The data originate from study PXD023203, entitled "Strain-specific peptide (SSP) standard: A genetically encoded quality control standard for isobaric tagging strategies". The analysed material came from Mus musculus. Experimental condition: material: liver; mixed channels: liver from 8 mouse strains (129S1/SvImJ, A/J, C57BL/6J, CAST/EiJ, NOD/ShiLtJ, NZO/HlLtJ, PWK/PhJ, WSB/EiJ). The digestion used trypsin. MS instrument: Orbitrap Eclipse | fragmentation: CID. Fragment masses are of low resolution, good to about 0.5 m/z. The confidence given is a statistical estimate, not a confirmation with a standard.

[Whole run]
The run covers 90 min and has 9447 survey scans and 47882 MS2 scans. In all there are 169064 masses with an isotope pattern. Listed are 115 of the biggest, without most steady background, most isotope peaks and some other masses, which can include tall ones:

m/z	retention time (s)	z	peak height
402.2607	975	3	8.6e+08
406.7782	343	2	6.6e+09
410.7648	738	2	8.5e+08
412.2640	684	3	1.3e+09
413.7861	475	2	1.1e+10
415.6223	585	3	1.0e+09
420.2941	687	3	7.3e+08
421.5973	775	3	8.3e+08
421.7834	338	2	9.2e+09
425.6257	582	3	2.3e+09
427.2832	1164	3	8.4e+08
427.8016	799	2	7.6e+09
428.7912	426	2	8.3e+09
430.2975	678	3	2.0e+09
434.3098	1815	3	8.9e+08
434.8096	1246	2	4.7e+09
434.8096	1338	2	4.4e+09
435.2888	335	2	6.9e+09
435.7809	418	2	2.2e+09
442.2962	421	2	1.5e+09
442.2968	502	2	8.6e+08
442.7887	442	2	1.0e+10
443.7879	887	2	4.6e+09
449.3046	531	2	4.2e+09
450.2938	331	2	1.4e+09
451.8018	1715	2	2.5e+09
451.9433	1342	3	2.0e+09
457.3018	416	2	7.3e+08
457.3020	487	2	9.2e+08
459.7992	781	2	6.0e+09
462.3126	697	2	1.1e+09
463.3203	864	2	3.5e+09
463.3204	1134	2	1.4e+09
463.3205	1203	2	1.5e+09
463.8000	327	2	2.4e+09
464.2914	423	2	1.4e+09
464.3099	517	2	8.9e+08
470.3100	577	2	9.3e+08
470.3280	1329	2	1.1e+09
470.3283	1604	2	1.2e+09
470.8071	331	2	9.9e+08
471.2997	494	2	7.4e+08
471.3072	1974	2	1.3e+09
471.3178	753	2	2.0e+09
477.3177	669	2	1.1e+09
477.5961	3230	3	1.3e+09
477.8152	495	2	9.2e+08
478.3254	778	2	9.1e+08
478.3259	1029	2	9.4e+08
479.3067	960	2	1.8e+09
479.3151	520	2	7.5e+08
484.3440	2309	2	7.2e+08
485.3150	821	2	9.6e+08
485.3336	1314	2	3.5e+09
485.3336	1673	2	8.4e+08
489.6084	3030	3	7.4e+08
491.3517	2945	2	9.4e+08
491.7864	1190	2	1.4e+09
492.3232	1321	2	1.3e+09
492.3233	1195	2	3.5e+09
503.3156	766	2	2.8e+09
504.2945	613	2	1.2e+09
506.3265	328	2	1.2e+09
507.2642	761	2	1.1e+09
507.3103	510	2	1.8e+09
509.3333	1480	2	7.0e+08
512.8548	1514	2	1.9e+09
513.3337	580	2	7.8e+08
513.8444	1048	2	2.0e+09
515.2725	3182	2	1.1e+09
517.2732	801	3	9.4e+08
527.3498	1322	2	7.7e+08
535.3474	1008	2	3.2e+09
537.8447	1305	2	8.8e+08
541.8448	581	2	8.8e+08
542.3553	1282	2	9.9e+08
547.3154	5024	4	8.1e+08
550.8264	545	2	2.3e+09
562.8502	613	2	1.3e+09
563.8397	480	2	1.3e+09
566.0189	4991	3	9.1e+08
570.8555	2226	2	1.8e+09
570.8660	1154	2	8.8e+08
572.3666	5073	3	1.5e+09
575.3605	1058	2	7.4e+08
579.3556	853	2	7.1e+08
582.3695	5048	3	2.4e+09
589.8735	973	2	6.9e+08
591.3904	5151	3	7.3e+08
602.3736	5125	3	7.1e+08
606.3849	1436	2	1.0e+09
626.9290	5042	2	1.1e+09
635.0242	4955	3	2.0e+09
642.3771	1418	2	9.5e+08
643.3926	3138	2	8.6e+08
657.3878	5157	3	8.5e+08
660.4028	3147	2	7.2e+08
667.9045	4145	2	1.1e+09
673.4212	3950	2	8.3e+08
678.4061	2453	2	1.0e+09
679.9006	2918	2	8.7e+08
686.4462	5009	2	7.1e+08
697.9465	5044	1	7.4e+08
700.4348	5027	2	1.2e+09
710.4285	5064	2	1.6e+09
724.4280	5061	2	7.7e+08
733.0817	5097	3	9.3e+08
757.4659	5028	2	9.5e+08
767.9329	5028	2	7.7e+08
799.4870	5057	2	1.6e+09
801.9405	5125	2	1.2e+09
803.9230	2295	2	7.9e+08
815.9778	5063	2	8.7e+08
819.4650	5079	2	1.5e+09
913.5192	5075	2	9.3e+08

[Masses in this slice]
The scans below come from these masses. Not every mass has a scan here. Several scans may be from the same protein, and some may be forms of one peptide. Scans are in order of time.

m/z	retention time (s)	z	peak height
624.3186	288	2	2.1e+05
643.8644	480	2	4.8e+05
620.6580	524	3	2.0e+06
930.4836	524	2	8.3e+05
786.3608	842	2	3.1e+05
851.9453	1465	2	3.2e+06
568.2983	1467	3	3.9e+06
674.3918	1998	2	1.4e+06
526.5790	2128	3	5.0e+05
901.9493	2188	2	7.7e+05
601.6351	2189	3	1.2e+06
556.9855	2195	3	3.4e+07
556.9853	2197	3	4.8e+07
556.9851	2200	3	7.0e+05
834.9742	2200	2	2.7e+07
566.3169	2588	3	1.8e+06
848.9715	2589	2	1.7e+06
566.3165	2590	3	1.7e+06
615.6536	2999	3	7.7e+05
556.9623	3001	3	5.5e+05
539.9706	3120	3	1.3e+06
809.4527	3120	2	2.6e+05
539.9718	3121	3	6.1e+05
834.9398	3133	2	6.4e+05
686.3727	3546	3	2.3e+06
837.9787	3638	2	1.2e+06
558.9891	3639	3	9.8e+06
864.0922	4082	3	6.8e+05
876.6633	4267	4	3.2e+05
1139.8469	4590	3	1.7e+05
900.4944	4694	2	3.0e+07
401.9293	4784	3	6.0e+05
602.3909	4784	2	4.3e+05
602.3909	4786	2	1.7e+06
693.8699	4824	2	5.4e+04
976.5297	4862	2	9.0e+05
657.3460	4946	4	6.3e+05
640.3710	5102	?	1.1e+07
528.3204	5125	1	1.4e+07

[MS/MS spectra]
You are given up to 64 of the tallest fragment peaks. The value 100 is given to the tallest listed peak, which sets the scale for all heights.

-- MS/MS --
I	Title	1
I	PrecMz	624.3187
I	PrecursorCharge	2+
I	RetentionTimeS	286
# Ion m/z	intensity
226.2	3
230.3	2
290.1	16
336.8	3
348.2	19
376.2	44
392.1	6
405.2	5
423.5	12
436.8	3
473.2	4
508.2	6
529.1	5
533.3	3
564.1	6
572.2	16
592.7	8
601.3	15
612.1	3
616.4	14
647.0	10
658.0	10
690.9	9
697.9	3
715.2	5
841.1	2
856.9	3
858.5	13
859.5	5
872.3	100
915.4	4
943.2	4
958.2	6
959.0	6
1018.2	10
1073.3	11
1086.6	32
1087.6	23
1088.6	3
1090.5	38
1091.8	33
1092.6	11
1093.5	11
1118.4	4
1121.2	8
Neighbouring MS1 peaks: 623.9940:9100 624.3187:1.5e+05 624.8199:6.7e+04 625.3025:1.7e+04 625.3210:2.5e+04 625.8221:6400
What each peak is: 290.1 y2, 348.2 a1, 376.2 b1, 436.8 y9++, 473.2 b2, 572.2 y6-H2O, 601.3 b3, 647.0 y7, 658.0 b4, 715.2 b5, 872.3 y9, 958.2 b8, 1073.3 b9
Suggested sequence: (tmtpro)-APQGGGGEDR (confidence 0.99)

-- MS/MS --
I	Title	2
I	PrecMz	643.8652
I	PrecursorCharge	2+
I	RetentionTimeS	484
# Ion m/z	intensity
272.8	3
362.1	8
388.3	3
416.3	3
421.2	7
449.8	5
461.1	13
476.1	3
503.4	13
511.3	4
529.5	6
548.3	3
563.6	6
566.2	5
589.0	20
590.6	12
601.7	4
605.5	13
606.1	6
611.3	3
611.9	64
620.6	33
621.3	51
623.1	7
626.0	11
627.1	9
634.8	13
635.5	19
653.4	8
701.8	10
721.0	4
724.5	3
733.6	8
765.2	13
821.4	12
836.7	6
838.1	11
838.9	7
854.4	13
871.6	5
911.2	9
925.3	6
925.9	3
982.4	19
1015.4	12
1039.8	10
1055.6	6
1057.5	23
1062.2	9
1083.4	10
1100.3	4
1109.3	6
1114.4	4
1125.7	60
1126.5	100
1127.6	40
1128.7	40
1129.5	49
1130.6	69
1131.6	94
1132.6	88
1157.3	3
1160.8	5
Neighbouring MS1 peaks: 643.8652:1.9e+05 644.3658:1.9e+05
What each peak is: 362.1 b1, 421.2 a2, 548.3 y2-H2O, 566.2 y2, 634.8 prec-H2O++, 653.4 y3, 724.5 y4, 821.4 y5-NH3
Suggested sequence: (tmtpro)-GSNASS(fo)K(tmtpro) (confidence 0.40)

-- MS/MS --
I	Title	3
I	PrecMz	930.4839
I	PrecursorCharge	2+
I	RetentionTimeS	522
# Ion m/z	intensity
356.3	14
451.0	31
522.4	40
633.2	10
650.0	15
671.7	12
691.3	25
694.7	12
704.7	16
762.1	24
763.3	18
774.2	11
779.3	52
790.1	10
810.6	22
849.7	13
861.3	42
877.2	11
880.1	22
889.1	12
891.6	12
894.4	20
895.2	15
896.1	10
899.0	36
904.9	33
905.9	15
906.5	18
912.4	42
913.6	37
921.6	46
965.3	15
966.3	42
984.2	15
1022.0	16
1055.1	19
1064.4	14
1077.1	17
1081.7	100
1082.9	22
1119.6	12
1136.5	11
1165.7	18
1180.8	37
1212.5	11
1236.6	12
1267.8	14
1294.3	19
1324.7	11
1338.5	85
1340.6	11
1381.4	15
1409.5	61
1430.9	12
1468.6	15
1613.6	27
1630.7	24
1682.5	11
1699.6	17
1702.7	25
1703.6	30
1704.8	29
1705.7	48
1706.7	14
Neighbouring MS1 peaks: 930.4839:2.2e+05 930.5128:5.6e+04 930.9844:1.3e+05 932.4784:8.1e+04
What each peak is: 451.0 y1, 522.4 y2, 633.2 y3-H2O, 779.3 y4, 877.2 b7-H2O or y5-NH3, 894.4 y5, 921.6 prec-H2O++, 965.3 y6, 966.3 b8, 1064.4 b9-NH3, 1081.7 b9, 1180.8 y8, 1324.7 y10, 1338.5 b11, 1409.5 b12, 1468.6 y12
Suggested sequence: (tmtpro)-SGSGSSQADQEAK(tmtpro) (confidence 0.99)

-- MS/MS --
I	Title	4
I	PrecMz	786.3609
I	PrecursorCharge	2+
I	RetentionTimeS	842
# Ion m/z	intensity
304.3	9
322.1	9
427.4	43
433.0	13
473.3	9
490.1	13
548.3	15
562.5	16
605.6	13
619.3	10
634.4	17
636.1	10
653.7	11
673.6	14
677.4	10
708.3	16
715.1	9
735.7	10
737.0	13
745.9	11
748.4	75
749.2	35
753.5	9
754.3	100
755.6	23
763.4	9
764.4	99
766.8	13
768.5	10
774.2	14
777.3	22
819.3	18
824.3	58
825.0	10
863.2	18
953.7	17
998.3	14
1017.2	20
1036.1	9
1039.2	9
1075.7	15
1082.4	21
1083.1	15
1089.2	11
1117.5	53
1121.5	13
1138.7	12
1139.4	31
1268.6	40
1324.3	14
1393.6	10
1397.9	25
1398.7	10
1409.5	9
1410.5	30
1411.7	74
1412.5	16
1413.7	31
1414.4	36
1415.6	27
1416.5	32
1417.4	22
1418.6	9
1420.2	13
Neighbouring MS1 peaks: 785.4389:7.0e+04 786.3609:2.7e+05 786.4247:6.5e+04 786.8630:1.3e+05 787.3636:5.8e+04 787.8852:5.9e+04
What each peak is: 304.3 y2, 433.0 y3 or b1, 490.1 y4, 619.3 y5, 748.4 y6, 749.2 y6 iso1, 777.3 prec-H2O++, 824.3 b4, 863.2 y7, 1082.4 b6, 1121.5 b7-H2O, 1139.4 y9, 1268.6 b8
Suggested sequence: (tmtpro)-QFEDEEGEER (confidence 0.99)

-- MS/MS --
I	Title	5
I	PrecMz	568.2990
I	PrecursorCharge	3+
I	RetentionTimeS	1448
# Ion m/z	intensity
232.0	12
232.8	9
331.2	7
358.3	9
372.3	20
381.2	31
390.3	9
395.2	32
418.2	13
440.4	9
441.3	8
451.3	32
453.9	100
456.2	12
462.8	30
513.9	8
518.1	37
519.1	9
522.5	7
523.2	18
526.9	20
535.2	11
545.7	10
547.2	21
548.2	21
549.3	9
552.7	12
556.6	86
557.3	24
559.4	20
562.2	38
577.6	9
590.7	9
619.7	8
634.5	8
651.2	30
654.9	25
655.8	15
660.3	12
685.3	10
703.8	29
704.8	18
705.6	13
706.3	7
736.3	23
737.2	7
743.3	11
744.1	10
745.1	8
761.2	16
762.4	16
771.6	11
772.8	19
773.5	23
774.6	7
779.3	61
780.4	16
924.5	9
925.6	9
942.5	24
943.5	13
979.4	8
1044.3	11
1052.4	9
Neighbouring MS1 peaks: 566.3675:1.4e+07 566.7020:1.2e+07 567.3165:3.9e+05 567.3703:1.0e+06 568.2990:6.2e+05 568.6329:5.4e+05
What each peak is: 232.0 y2, 381.2 b4++ or y6-H2O++, 390.3 a1 or y6++, 395.2 y3, 453.9 b5-H2O++, 462.8 b5++, 518.1 b6-H2O++, 522.5 y8++, 523.2 y4, 526.9 b6++, 562.2 prec-H2O+++, 590.7 b7++, 634.5 y10-H2O++, 651.2 y5, 654.9 b8++, 660.3 b3, 779.3 y6, 780.4 y6 iso1, 924.5 b5, 942.5 y7, 943.5 y7 iso1
Suggested sequence: (tmtpro)-INQTYQQQYGR (confidence 0.99)

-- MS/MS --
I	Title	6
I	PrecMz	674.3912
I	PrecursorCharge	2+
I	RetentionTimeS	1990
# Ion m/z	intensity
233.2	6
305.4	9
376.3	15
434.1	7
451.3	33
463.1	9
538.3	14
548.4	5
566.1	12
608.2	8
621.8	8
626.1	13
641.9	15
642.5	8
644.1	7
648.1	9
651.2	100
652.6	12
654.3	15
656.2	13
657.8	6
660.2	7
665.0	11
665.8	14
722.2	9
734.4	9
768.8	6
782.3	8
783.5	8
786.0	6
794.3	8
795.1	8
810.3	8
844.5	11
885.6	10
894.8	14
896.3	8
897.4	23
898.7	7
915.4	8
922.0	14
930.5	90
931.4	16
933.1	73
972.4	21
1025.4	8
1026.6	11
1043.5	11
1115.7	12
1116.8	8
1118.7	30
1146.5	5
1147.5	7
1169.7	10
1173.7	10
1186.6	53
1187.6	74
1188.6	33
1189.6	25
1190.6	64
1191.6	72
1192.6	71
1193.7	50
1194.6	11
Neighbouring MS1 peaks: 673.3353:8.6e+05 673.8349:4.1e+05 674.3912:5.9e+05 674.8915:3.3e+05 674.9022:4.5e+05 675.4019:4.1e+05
What each peak is: 376.3 b1, 451.3 y1, 463.1 b2, 548.4 y2-H2O, 566.1 y2, 608.2 b3-H2O, 722.2 y4, 782.3 b5, 885.6 y5, 897.4 b6, 972.4 y6
Suggested sequence: (tmtpro)-ASYGVS(fo)K(tmtpro) (confidence 0.40)

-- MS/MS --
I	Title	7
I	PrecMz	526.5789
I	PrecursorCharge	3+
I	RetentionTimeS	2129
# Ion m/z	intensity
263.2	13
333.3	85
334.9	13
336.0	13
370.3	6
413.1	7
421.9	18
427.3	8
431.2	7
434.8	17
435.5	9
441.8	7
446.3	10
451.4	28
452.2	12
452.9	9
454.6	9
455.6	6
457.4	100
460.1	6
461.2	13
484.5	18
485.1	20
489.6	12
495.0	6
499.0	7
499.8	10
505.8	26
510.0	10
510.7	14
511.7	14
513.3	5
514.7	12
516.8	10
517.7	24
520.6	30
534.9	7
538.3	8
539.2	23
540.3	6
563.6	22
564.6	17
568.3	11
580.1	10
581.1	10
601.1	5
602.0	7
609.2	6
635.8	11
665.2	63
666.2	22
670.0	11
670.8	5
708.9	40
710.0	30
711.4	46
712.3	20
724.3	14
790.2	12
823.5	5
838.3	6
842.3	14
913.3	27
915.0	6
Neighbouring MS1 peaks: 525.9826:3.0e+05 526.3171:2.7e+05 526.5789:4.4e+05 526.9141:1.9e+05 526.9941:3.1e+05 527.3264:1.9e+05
What each peak is: 333.3 y5++, 421.9 b5++, 454.6 y8++, 457.4 b6++, 505.8 b7++, 539.2 b2, 540.3 b2 iso1, 568.3 y4, 635.8 b9-H2O++, 665.2 y5, 666.2 y5 iso1, 842.3 b5, 913.3 b6
Suggested sequence: (tmtpro)-YAMGDAPDYDR (confidence 0.99)

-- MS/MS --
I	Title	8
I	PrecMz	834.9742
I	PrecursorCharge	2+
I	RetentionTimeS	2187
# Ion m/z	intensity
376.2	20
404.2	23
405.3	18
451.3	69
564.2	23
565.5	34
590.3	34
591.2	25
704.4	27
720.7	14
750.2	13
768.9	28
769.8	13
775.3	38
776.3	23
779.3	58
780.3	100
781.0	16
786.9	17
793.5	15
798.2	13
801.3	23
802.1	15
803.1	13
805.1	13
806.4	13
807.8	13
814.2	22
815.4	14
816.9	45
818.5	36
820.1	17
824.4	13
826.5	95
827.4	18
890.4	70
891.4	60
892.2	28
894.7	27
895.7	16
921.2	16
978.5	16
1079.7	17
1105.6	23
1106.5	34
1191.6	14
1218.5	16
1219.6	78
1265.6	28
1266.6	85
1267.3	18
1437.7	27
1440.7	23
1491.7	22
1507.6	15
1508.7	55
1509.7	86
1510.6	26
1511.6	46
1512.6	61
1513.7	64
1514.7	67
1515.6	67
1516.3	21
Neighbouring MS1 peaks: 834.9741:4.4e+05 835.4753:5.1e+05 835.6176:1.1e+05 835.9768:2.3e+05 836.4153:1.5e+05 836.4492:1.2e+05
What each peak is: 376.2 a1, 404.2 b1, 451.3 y1, 564.2 y2, 590.3 b3, 704.4 b4, 775.3 b5, 776.3 b5 iso1, 779.3 y4, 890.4 b6, 1218.5 b9, 1265.6 y9
Suggested sequence: (tmtpro)-VGENADSQIK(tmtpro) (confidence 0.99)

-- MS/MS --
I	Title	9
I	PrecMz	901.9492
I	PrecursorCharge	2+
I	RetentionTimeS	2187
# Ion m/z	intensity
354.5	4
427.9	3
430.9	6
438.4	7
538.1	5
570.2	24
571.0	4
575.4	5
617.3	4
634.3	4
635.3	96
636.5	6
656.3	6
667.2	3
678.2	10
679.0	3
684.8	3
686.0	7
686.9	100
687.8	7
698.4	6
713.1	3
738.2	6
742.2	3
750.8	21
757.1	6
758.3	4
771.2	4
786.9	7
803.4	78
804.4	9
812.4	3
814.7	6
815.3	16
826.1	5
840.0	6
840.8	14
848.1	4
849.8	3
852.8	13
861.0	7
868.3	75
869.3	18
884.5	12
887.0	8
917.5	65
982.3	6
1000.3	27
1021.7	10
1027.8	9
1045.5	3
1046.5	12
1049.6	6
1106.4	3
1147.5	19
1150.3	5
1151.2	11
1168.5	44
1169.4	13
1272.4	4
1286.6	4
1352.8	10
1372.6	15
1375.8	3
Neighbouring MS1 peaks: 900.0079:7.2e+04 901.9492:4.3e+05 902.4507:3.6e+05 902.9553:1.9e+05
What each peak is: 538.1 y2, 617.3 y3-H2O, 635.3 y3, 656.3 b5, 686.9 y10++, 750.8 y11++, 757.1 b6, 803.4 y5, 804.4 y5 iso1, 815.3 y12++, 868.3 b7-H2O, 917.5 y6, 982.3 b8-H2O, 1000.3 b8, 1046.5 y7, 1147.5 y8, 1150.3 b10-H2O, 1168.5 b10, 1169.4 b10 iso1, 1372.6 y10
Suggested sequence: (ac)-MEQPQTENPAPSK(tmtpro) (confidence 0.99)

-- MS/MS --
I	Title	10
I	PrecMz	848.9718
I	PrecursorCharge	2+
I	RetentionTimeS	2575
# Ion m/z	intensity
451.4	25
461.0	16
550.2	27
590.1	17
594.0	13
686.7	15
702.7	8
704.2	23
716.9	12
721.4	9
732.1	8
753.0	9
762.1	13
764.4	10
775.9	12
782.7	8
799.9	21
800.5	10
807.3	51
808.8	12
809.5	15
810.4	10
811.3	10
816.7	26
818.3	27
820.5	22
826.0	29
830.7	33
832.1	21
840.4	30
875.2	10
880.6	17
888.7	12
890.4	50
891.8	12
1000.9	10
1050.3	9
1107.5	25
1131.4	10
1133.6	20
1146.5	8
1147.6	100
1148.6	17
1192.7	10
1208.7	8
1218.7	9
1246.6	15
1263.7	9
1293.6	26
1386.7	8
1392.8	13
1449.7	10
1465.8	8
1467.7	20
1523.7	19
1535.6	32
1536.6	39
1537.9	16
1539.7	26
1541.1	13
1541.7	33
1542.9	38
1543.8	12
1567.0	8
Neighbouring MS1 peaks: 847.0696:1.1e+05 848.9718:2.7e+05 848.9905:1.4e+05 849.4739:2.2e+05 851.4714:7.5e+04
Relative to scan 8, this peptide measures about 28.00 Da heavier. Shared peaks include scan 8's b3, b4, b6 and y1. Moved by the same mass: scan 8's b9 to 1246.6, y4 to 807.3, y9 to 1293.6.
What each peak is: 451.4 y1, 590.1 b3, 704.2 b4, 807.3 y4, 890.4 b6, 1107.5 y7, 1133.6 b8, 1246.6 b9, 1293.6 y9
Suggested sequence: (tmtpro)-VGENADS(fo)QIK(tmtpro) (confidence 0.85)

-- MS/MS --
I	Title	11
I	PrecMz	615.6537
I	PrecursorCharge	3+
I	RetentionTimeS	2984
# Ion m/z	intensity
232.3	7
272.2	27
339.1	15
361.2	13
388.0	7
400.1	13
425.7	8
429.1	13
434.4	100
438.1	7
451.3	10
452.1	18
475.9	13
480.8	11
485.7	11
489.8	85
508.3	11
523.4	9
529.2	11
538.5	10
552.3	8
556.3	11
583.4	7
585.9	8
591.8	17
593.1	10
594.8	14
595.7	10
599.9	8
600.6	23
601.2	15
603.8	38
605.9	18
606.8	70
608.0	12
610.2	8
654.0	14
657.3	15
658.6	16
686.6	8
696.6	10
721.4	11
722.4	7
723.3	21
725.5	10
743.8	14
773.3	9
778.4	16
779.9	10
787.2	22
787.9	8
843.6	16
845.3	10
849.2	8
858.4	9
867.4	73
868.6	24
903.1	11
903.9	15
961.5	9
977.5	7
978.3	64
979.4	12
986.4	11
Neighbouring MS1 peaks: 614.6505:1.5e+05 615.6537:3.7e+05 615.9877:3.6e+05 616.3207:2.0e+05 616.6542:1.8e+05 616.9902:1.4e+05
What each peak is: 272.2 y2, 400.1 y3, 434.4 y7++, 489.8 b5++ or y8-H2O++, 529.2 y4, 538.5 b6++, 585.9 b7-H2O++, 594.8 b7++, 657.3 y5, 721.4 b3, 723.3 b9++, 867.4 y7, 978.3 b5, 979.4 b5 iso1
Suggested sequence: (tmtpro)-TWEQEPLQEQPR (confidence 0.99)

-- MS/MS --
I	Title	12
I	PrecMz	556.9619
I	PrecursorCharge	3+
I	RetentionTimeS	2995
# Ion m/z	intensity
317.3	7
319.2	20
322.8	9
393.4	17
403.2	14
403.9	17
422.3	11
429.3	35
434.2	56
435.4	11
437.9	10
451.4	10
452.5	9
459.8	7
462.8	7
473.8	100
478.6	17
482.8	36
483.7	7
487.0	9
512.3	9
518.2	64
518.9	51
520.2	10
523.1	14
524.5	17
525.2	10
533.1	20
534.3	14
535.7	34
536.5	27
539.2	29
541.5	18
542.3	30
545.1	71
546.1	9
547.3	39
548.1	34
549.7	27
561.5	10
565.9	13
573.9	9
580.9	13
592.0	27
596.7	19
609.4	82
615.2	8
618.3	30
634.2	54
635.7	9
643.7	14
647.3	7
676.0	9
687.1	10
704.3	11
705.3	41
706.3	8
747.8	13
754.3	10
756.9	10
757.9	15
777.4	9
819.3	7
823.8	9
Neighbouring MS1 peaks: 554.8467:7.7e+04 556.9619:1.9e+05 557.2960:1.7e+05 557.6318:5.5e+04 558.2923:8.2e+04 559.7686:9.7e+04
What each peak is: 319.2 y3, 434.2 y4, 473.8 b7-H2O++, 482.8 b7++, 518.2 b8++, 547.3 y5, 596.7 y12++, 609.4 b10-H2O++, 634.2 y6, 676.0 b11++, 705.3 y7, 706.3 y7 iso1
Suggested sequence: (tmtpro)-TASLT(fo)SAASIDGSR (confidence 0.20) / (tmtpro)-TAS(fo)LTSAASIDGSR (confidence 0.10) / (tmtpro)-TASLTS(fo)AASIDGSR (confidence 0.05)
The fragments leave the site open.

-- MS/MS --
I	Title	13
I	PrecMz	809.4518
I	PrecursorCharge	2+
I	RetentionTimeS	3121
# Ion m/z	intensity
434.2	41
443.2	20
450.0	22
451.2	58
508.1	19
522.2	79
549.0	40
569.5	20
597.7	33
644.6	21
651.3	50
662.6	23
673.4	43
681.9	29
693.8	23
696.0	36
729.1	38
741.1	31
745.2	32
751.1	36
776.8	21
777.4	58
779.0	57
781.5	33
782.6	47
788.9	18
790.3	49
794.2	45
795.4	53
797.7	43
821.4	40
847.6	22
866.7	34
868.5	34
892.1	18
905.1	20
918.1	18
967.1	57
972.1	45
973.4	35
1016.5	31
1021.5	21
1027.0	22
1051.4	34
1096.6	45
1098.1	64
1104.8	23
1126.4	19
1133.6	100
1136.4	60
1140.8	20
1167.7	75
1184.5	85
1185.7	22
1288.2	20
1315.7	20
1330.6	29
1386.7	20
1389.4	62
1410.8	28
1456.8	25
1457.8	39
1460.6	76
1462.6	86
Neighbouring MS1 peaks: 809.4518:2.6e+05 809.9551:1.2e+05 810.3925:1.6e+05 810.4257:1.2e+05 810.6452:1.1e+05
What each peak is: 434.2 b1, 451.2 y1, 522.2 y2, 651.3 y3, 821.4 y5, 868.5 b5, 1021.5 y7, 1096.6 b7, 1184.5 y8, 1185.7 y8 iso1
Suggested sequence: (tmtpro)-EYT(fo)AAVEAK(tmtpro) (confidence 0.90)

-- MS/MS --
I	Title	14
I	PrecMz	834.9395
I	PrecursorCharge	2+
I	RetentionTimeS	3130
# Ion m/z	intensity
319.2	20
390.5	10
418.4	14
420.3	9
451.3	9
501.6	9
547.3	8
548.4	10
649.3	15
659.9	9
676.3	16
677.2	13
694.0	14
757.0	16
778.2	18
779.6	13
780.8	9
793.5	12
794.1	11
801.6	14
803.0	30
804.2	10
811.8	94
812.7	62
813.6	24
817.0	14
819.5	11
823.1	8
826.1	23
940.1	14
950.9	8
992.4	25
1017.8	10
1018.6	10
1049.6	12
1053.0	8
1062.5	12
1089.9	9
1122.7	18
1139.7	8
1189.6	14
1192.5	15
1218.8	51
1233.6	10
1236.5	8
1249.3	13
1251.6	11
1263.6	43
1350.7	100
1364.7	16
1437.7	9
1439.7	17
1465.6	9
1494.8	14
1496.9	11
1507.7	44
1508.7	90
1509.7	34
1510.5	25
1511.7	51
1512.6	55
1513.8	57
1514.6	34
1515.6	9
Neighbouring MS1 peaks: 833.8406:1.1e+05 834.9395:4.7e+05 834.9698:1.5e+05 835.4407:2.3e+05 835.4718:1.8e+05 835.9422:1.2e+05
What each peak is: 319.2 y3, 547.3 y5, 826.1 prec-H2O++, 992.4 y10, 1192.5 y12, 1263.6 y13, 1350.7 b11, 1494.8 b13
Suggested sequence: (tmtpro)-TASLTSAAS(fo)IDGSR (confidence 0.55) / (tmtpro)-TASLTS(fo)AASIDGSR (confidence 0.25)
The fragments leave the site open.

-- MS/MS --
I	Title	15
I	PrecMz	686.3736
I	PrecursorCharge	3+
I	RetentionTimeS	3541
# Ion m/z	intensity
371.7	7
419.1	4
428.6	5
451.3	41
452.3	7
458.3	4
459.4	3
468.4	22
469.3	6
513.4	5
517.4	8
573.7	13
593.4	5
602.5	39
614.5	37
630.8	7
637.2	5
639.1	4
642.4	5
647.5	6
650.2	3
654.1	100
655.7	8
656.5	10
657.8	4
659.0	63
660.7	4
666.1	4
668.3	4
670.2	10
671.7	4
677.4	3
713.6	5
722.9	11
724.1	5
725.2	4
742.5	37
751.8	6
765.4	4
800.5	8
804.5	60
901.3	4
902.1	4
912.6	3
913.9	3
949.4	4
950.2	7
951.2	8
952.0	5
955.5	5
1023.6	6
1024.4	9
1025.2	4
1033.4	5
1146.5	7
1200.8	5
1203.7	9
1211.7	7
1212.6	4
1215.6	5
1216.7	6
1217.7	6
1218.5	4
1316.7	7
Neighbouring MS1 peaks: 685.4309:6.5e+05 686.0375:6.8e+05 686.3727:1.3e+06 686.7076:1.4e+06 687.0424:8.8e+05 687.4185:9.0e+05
What each peak is: nothing assigned
Suggested sequence: no confident match

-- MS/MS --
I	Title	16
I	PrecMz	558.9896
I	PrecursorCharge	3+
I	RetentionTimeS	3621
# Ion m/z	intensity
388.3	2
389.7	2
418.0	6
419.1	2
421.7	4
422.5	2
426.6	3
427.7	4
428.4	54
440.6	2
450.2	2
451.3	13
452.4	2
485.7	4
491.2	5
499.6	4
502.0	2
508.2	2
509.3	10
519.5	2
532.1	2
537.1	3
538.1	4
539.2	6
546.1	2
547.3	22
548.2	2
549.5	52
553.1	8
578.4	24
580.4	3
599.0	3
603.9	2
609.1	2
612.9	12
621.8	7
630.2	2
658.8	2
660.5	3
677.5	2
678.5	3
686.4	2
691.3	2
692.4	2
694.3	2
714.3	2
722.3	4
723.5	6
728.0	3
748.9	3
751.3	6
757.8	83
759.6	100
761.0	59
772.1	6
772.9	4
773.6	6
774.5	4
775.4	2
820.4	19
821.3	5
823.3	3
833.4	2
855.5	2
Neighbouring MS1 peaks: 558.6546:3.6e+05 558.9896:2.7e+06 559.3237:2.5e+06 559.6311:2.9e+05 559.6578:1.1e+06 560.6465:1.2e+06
What each peak is: 451.3 y1, 452.4 y1 iso1, 547.3 b2, 548.2 b2 iso1, 580.4 y2, 660.5 b3
Suggested sequence: (tmtpro)-EILYGTNEK(tmtpro) (confidence 0.90)

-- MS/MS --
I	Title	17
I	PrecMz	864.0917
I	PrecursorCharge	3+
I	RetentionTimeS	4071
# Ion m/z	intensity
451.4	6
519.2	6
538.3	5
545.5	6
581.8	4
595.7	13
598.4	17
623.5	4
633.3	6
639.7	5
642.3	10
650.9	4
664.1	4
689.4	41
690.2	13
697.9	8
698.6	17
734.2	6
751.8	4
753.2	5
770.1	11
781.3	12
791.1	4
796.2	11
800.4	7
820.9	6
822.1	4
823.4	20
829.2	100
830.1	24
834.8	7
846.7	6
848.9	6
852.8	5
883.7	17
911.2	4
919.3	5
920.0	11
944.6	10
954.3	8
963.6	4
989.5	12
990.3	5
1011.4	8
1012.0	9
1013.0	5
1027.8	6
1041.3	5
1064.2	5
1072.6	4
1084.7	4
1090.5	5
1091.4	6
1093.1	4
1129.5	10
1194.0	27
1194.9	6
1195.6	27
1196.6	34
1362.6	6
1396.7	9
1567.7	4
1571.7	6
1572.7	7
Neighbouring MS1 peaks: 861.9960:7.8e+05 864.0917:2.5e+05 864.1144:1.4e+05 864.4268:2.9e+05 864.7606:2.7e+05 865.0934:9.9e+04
What each peak is: 519.2 b2, 598.4 y12++, 689.4 b11-H2O++, 698.6 b11++, 781.3 b13-H2O++, 920.0 y19-H2O++, 944.6 b17++, 954.3 y9, 1011.4 y10, 1093.1 y22++, 1129.5 b20++, 1194.0 b21++, 1195.6 y12
Suggested sequence: (tmtpro)-TLSQSSESGTLPSGPPGHTMEVS (confidence 0.85)

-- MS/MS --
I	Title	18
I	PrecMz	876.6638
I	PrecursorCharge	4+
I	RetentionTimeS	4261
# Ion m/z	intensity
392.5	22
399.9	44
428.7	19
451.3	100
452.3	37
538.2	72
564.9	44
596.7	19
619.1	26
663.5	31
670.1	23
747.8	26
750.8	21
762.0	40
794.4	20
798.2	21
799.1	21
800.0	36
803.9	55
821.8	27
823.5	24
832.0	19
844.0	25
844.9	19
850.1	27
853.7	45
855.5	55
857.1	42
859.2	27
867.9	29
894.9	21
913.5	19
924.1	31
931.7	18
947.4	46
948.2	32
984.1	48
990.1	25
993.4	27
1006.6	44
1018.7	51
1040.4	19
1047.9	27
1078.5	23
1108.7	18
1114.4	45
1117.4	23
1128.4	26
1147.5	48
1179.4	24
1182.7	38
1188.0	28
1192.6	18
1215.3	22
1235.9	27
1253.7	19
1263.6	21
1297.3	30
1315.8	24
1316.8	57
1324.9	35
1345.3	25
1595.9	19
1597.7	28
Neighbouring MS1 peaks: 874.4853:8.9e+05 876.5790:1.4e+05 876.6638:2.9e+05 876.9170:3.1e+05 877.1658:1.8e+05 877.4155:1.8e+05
What each peak is: 399.9 y4++, 451.3 y1, 452.3 y1 iso1, 538.2 y2, 803.9 b11++, 821.8 y13++, 855.5 y5, 867.9 b12++, 931.7 b13++, 947.4 b5, 948.2 b5 iso1, 993.4 y16++, 1047.9 b15-H2O++ or y17-H2O++, 1114.4 b16++, 1147.5 b7, 1179.4 y19++, 1235.9 y20++, 1324.9 b21++
Suggested sequence: (tmtpro)-YQTSYSIDEQSQQSYDYGGSGGPYSK(tmtpro) (confidence 0.90)

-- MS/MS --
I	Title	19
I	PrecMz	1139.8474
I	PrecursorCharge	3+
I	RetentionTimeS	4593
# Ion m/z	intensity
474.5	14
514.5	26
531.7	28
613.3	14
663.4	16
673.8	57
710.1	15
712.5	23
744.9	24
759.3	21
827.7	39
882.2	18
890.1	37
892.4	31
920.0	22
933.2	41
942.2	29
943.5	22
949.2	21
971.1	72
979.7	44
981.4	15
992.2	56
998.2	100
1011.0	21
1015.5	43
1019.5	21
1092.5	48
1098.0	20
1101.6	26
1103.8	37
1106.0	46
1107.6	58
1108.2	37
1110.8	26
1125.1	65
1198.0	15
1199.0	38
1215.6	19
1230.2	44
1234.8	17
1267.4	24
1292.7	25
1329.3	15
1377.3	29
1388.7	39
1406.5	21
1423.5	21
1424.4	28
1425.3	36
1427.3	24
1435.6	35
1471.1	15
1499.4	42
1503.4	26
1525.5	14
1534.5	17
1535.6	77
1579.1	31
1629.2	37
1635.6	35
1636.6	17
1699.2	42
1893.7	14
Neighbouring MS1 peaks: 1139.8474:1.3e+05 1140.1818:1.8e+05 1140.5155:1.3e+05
What each peak is: nothing assigned
Suggested sequence: no peptide assigned

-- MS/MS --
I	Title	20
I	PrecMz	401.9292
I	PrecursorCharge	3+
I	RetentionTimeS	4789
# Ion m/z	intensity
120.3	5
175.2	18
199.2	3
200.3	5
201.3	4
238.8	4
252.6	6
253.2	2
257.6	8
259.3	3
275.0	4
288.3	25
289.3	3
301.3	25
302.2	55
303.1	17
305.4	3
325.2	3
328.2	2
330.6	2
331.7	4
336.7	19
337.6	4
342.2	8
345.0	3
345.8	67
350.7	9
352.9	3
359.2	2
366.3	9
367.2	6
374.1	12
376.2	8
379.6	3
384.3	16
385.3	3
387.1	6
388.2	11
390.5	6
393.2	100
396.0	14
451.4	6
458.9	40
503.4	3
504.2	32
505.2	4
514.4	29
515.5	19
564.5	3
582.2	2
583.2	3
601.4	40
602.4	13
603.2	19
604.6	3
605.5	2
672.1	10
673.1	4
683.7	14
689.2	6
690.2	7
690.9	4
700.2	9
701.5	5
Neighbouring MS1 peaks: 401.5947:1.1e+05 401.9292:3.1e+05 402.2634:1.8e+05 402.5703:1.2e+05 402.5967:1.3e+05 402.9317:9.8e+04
What each peak is: 175.2 y1, 257.6 y4++, 288.3 y2, 301.3 y5++, 302.2 b3++, 336.7 b4-H2O++, 345.8 b4++, 350.7 y6++, 376.2 b1, 384.3 y3-NH3, 385.3 y3-NH3 iso1, 393.2 b5-H2O++, 396.0 prec-H2O+++, 458.9 b6++, 504.2 b2, 505.2 b2 iso1, 514.4 y4, 601.4 y5, 602.4 y5 iso1, 603.2 b3
Suggested sequence: (tmtpro)-AQVSLLIR (confidence 0.99)

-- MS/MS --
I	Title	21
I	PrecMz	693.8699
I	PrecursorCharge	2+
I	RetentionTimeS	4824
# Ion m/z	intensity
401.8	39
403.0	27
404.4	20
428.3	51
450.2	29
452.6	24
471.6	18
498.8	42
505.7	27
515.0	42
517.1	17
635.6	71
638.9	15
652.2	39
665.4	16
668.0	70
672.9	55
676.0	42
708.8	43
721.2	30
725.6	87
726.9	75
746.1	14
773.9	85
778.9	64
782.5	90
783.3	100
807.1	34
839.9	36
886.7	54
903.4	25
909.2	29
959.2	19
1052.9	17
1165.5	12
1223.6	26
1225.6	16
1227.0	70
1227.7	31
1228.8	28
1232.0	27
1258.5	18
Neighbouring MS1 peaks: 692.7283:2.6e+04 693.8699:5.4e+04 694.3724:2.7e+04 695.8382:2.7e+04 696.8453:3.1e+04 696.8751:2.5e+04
What each peak is: nothing assigned
Suggested sequence: unidentified

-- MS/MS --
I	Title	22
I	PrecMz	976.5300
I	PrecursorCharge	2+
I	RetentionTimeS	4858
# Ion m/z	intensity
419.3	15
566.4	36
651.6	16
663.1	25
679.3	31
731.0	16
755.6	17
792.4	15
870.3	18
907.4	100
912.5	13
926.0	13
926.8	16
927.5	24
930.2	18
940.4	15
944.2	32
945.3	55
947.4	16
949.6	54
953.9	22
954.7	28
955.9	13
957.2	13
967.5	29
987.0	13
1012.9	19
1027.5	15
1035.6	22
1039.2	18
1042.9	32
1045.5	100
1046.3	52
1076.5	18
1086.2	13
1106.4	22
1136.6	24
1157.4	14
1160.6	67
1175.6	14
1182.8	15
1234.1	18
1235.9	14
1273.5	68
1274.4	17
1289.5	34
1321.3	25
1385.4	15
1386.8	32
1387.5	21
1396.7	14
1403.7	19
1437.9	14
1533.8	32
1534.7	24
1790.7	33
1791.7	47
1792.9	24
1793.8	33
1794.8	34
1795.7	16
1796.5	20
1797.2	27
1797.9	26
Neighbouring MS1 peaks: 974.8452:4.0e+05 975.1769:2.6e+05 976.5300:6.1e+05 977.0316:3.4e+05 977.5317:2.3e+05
What each peak is: 419.3 b1, 566.4 b2, 679.3 b3, 792.4 b4, 907.4 b5, 967.5 prec-H2O++, 1027.5 y10-H2O, 1035.6 b6, 1045.5 y10, 1136.6 b7, 1160.6 y11, 1273.5 y12, 1274.4 y12 iso1, 1386.8 y13, 1533.8 y14, 1534.7 y14 iso1
Suggested sequence: (tmtpro)-NFILDQTNVSAAAQR (confidence 0.99)

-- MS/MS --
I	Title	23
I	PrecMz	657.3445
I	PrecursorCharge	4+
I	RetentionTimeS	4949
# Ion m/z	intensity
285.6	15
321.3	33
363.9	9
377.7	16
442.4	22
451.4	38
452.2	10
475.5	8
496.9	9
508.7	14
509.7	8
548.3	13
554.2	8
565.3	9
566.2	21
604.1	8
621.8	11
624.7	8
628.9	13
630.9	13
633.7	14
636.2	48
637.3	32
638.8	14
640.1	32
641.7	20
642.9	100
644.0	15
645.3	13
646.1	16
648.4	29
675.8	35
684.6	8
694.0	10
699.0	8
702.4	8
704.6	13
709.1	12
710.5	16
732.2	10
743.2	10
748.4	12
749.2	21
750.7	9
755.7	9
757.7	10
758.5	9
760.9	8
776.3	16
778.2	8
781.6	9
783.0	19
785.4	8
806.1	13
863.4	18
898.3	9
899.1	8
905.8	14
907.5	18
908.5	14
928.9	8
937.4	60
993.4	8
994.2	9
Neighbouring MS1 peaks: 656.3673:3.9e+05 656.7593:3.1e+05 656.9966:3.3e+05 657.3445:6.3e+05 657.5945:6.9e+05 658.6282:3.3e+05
What each peak is: 321.3 b3++, 442.4 b1, 451.4 b5++, 710.5 b10++ or b16+++, 806.1 y14++, 863.4 y15++, 937.4 y16++
Suggested sequence: (tmtpro)-HQAIFDNTTSLTDEHLNPIR (confidence 0.98)

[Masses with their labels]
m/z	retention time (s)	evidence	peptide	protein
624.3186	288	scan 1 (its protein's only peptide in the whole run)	(tmtpro)-APQGGGGEDR	Exosc6 (rests on one peptide)
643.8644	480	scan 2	(tmtpro)-GSNASS(fo)K(tmtpro) (only a guess)	Decr2, if the peptide is right
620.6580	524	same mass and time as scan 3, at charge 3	(tmtpro)-SGSGSSQADQEAK(tmtpro)	Ube2j1
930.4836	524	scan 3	(tmtpro)-SGSGSSQADQEAK(tmtpro)	Ube2j1
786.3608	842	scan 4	(tmtpro)-QFEDEEGEER	Acin1
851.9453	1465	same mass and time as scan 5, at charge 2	(tmtpro)-INQTYQQQYGR	Anxa4
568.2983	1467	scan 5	(tmtpro)-INQTYQQQYGR	Anxa4
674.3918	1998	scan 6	(tmtpro)-ASYGVS(fo)K(tmtpro) (only a guess)	Hnrnpu, if the peptide is right
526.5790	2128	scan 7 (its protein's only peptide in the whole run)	(tmtpro)-YAMGDAPDYDR	Gstm6 (rests on one peptide)
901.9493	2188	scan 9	(ac)-MEQPQTENPAPSK(tmtpro)	Mindy1
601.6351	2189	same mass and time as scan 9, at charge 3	(ac)-MEQPQTENPAPSK(tmtpro)	Mindy1
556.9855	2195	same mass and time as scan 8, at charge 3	(tmtpro)-VGENADSQIK(tmtpro)	H1-0
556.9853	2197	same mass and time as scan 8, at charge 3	(tmtpro)-VGENADSQIK(tmtpro)	H1-0
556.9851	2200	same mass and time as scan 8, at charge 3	(tmtpro)-VGENADSQIK(tmtpro)	H1-0
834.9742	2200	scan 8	(tmtpro)-VGENADSQIK(tmtpro)	H1-0
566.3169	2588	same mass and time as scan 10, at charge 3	(tmtpro)-VGENADS(fo)QIK(tmtpro)	H1-0
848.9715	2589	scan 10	(tmtpro)-VGENADS(fo)QIK(tmtpro)	H1-0
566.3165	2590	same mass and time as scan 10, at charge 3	(tmtpro)-VGENADS(fo)QIK(tmtpro)	H1-0
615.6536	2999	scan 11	(tmtpro)-TWEQEPLQEQPR	Lsr
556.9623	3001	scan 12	(tmtpro)-TASLT(fo)SAASIDGSR (only a guess)	Ndrg2, if the peptide is right
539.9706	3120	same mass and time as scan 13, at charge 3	(tmtpro)-EYT(fo)AAVEAK(tmtpro)	Phb2
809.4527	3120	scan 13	(tmtpro)-EYT(fo)AAVEAK(tmtpro)	Phb2
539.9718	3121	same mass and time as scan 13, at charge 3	(tmtpro)-EYT(fo)AAVEAK(tmtpro)	Phb2
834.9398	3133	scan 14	(tmtpro)-TASLTSAAS(fo)IDGSR (uncertain)	Ndrg2, if the peptide is right
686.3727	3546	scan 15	not assigned	-
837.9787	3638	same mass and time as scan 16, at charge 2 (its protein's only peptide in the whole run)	(tmtpro)-EILYGTNEK(tmtpro)	Cab39 (rests on one peptide)
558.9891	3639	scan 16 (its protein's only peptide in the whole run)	(tmtpro)-EILYGTNEK(tmtpro)	Cab39 (rests on one peptide)
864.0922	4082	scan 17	(tmtpro)-TLSQSSESGTLPSGPPGHTMEVS	Ndrg2
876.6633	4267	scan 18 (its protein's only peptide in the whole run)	(tmtpro)-YQTSYSIDEQSQQSYDYGGSGGPYSK(tmtpro)	Yipf5 (rests on one peptide)
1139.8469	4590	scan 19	not assigned	-
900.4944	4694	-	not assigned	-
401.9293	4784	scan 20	(tmtpro)-AQVSLLIR	Phb2
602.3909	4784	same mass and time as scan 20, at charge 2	(tmtpro)-AQVSLLIR	Phb2
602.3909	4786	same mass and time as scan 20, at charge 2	(tmtpro)-AQVSLLIR	Phb2
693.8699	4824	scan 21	not assigned	-
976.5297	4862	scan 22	(tmtpro)-NFILDQTNVSAAAQR	Hnrnpu
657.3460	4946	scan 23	(tmtpro)-HQAIFDNTTSLTDEHLNPIR	Ripk1
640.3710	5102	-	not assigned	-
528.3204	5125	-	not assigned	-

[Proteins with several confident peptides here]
- Scans 13 and 20: 2 peptides of Prohibitin-2 (Phb2, O35129). These scans cover residues 158-165 and 192-200 of its 299 residues.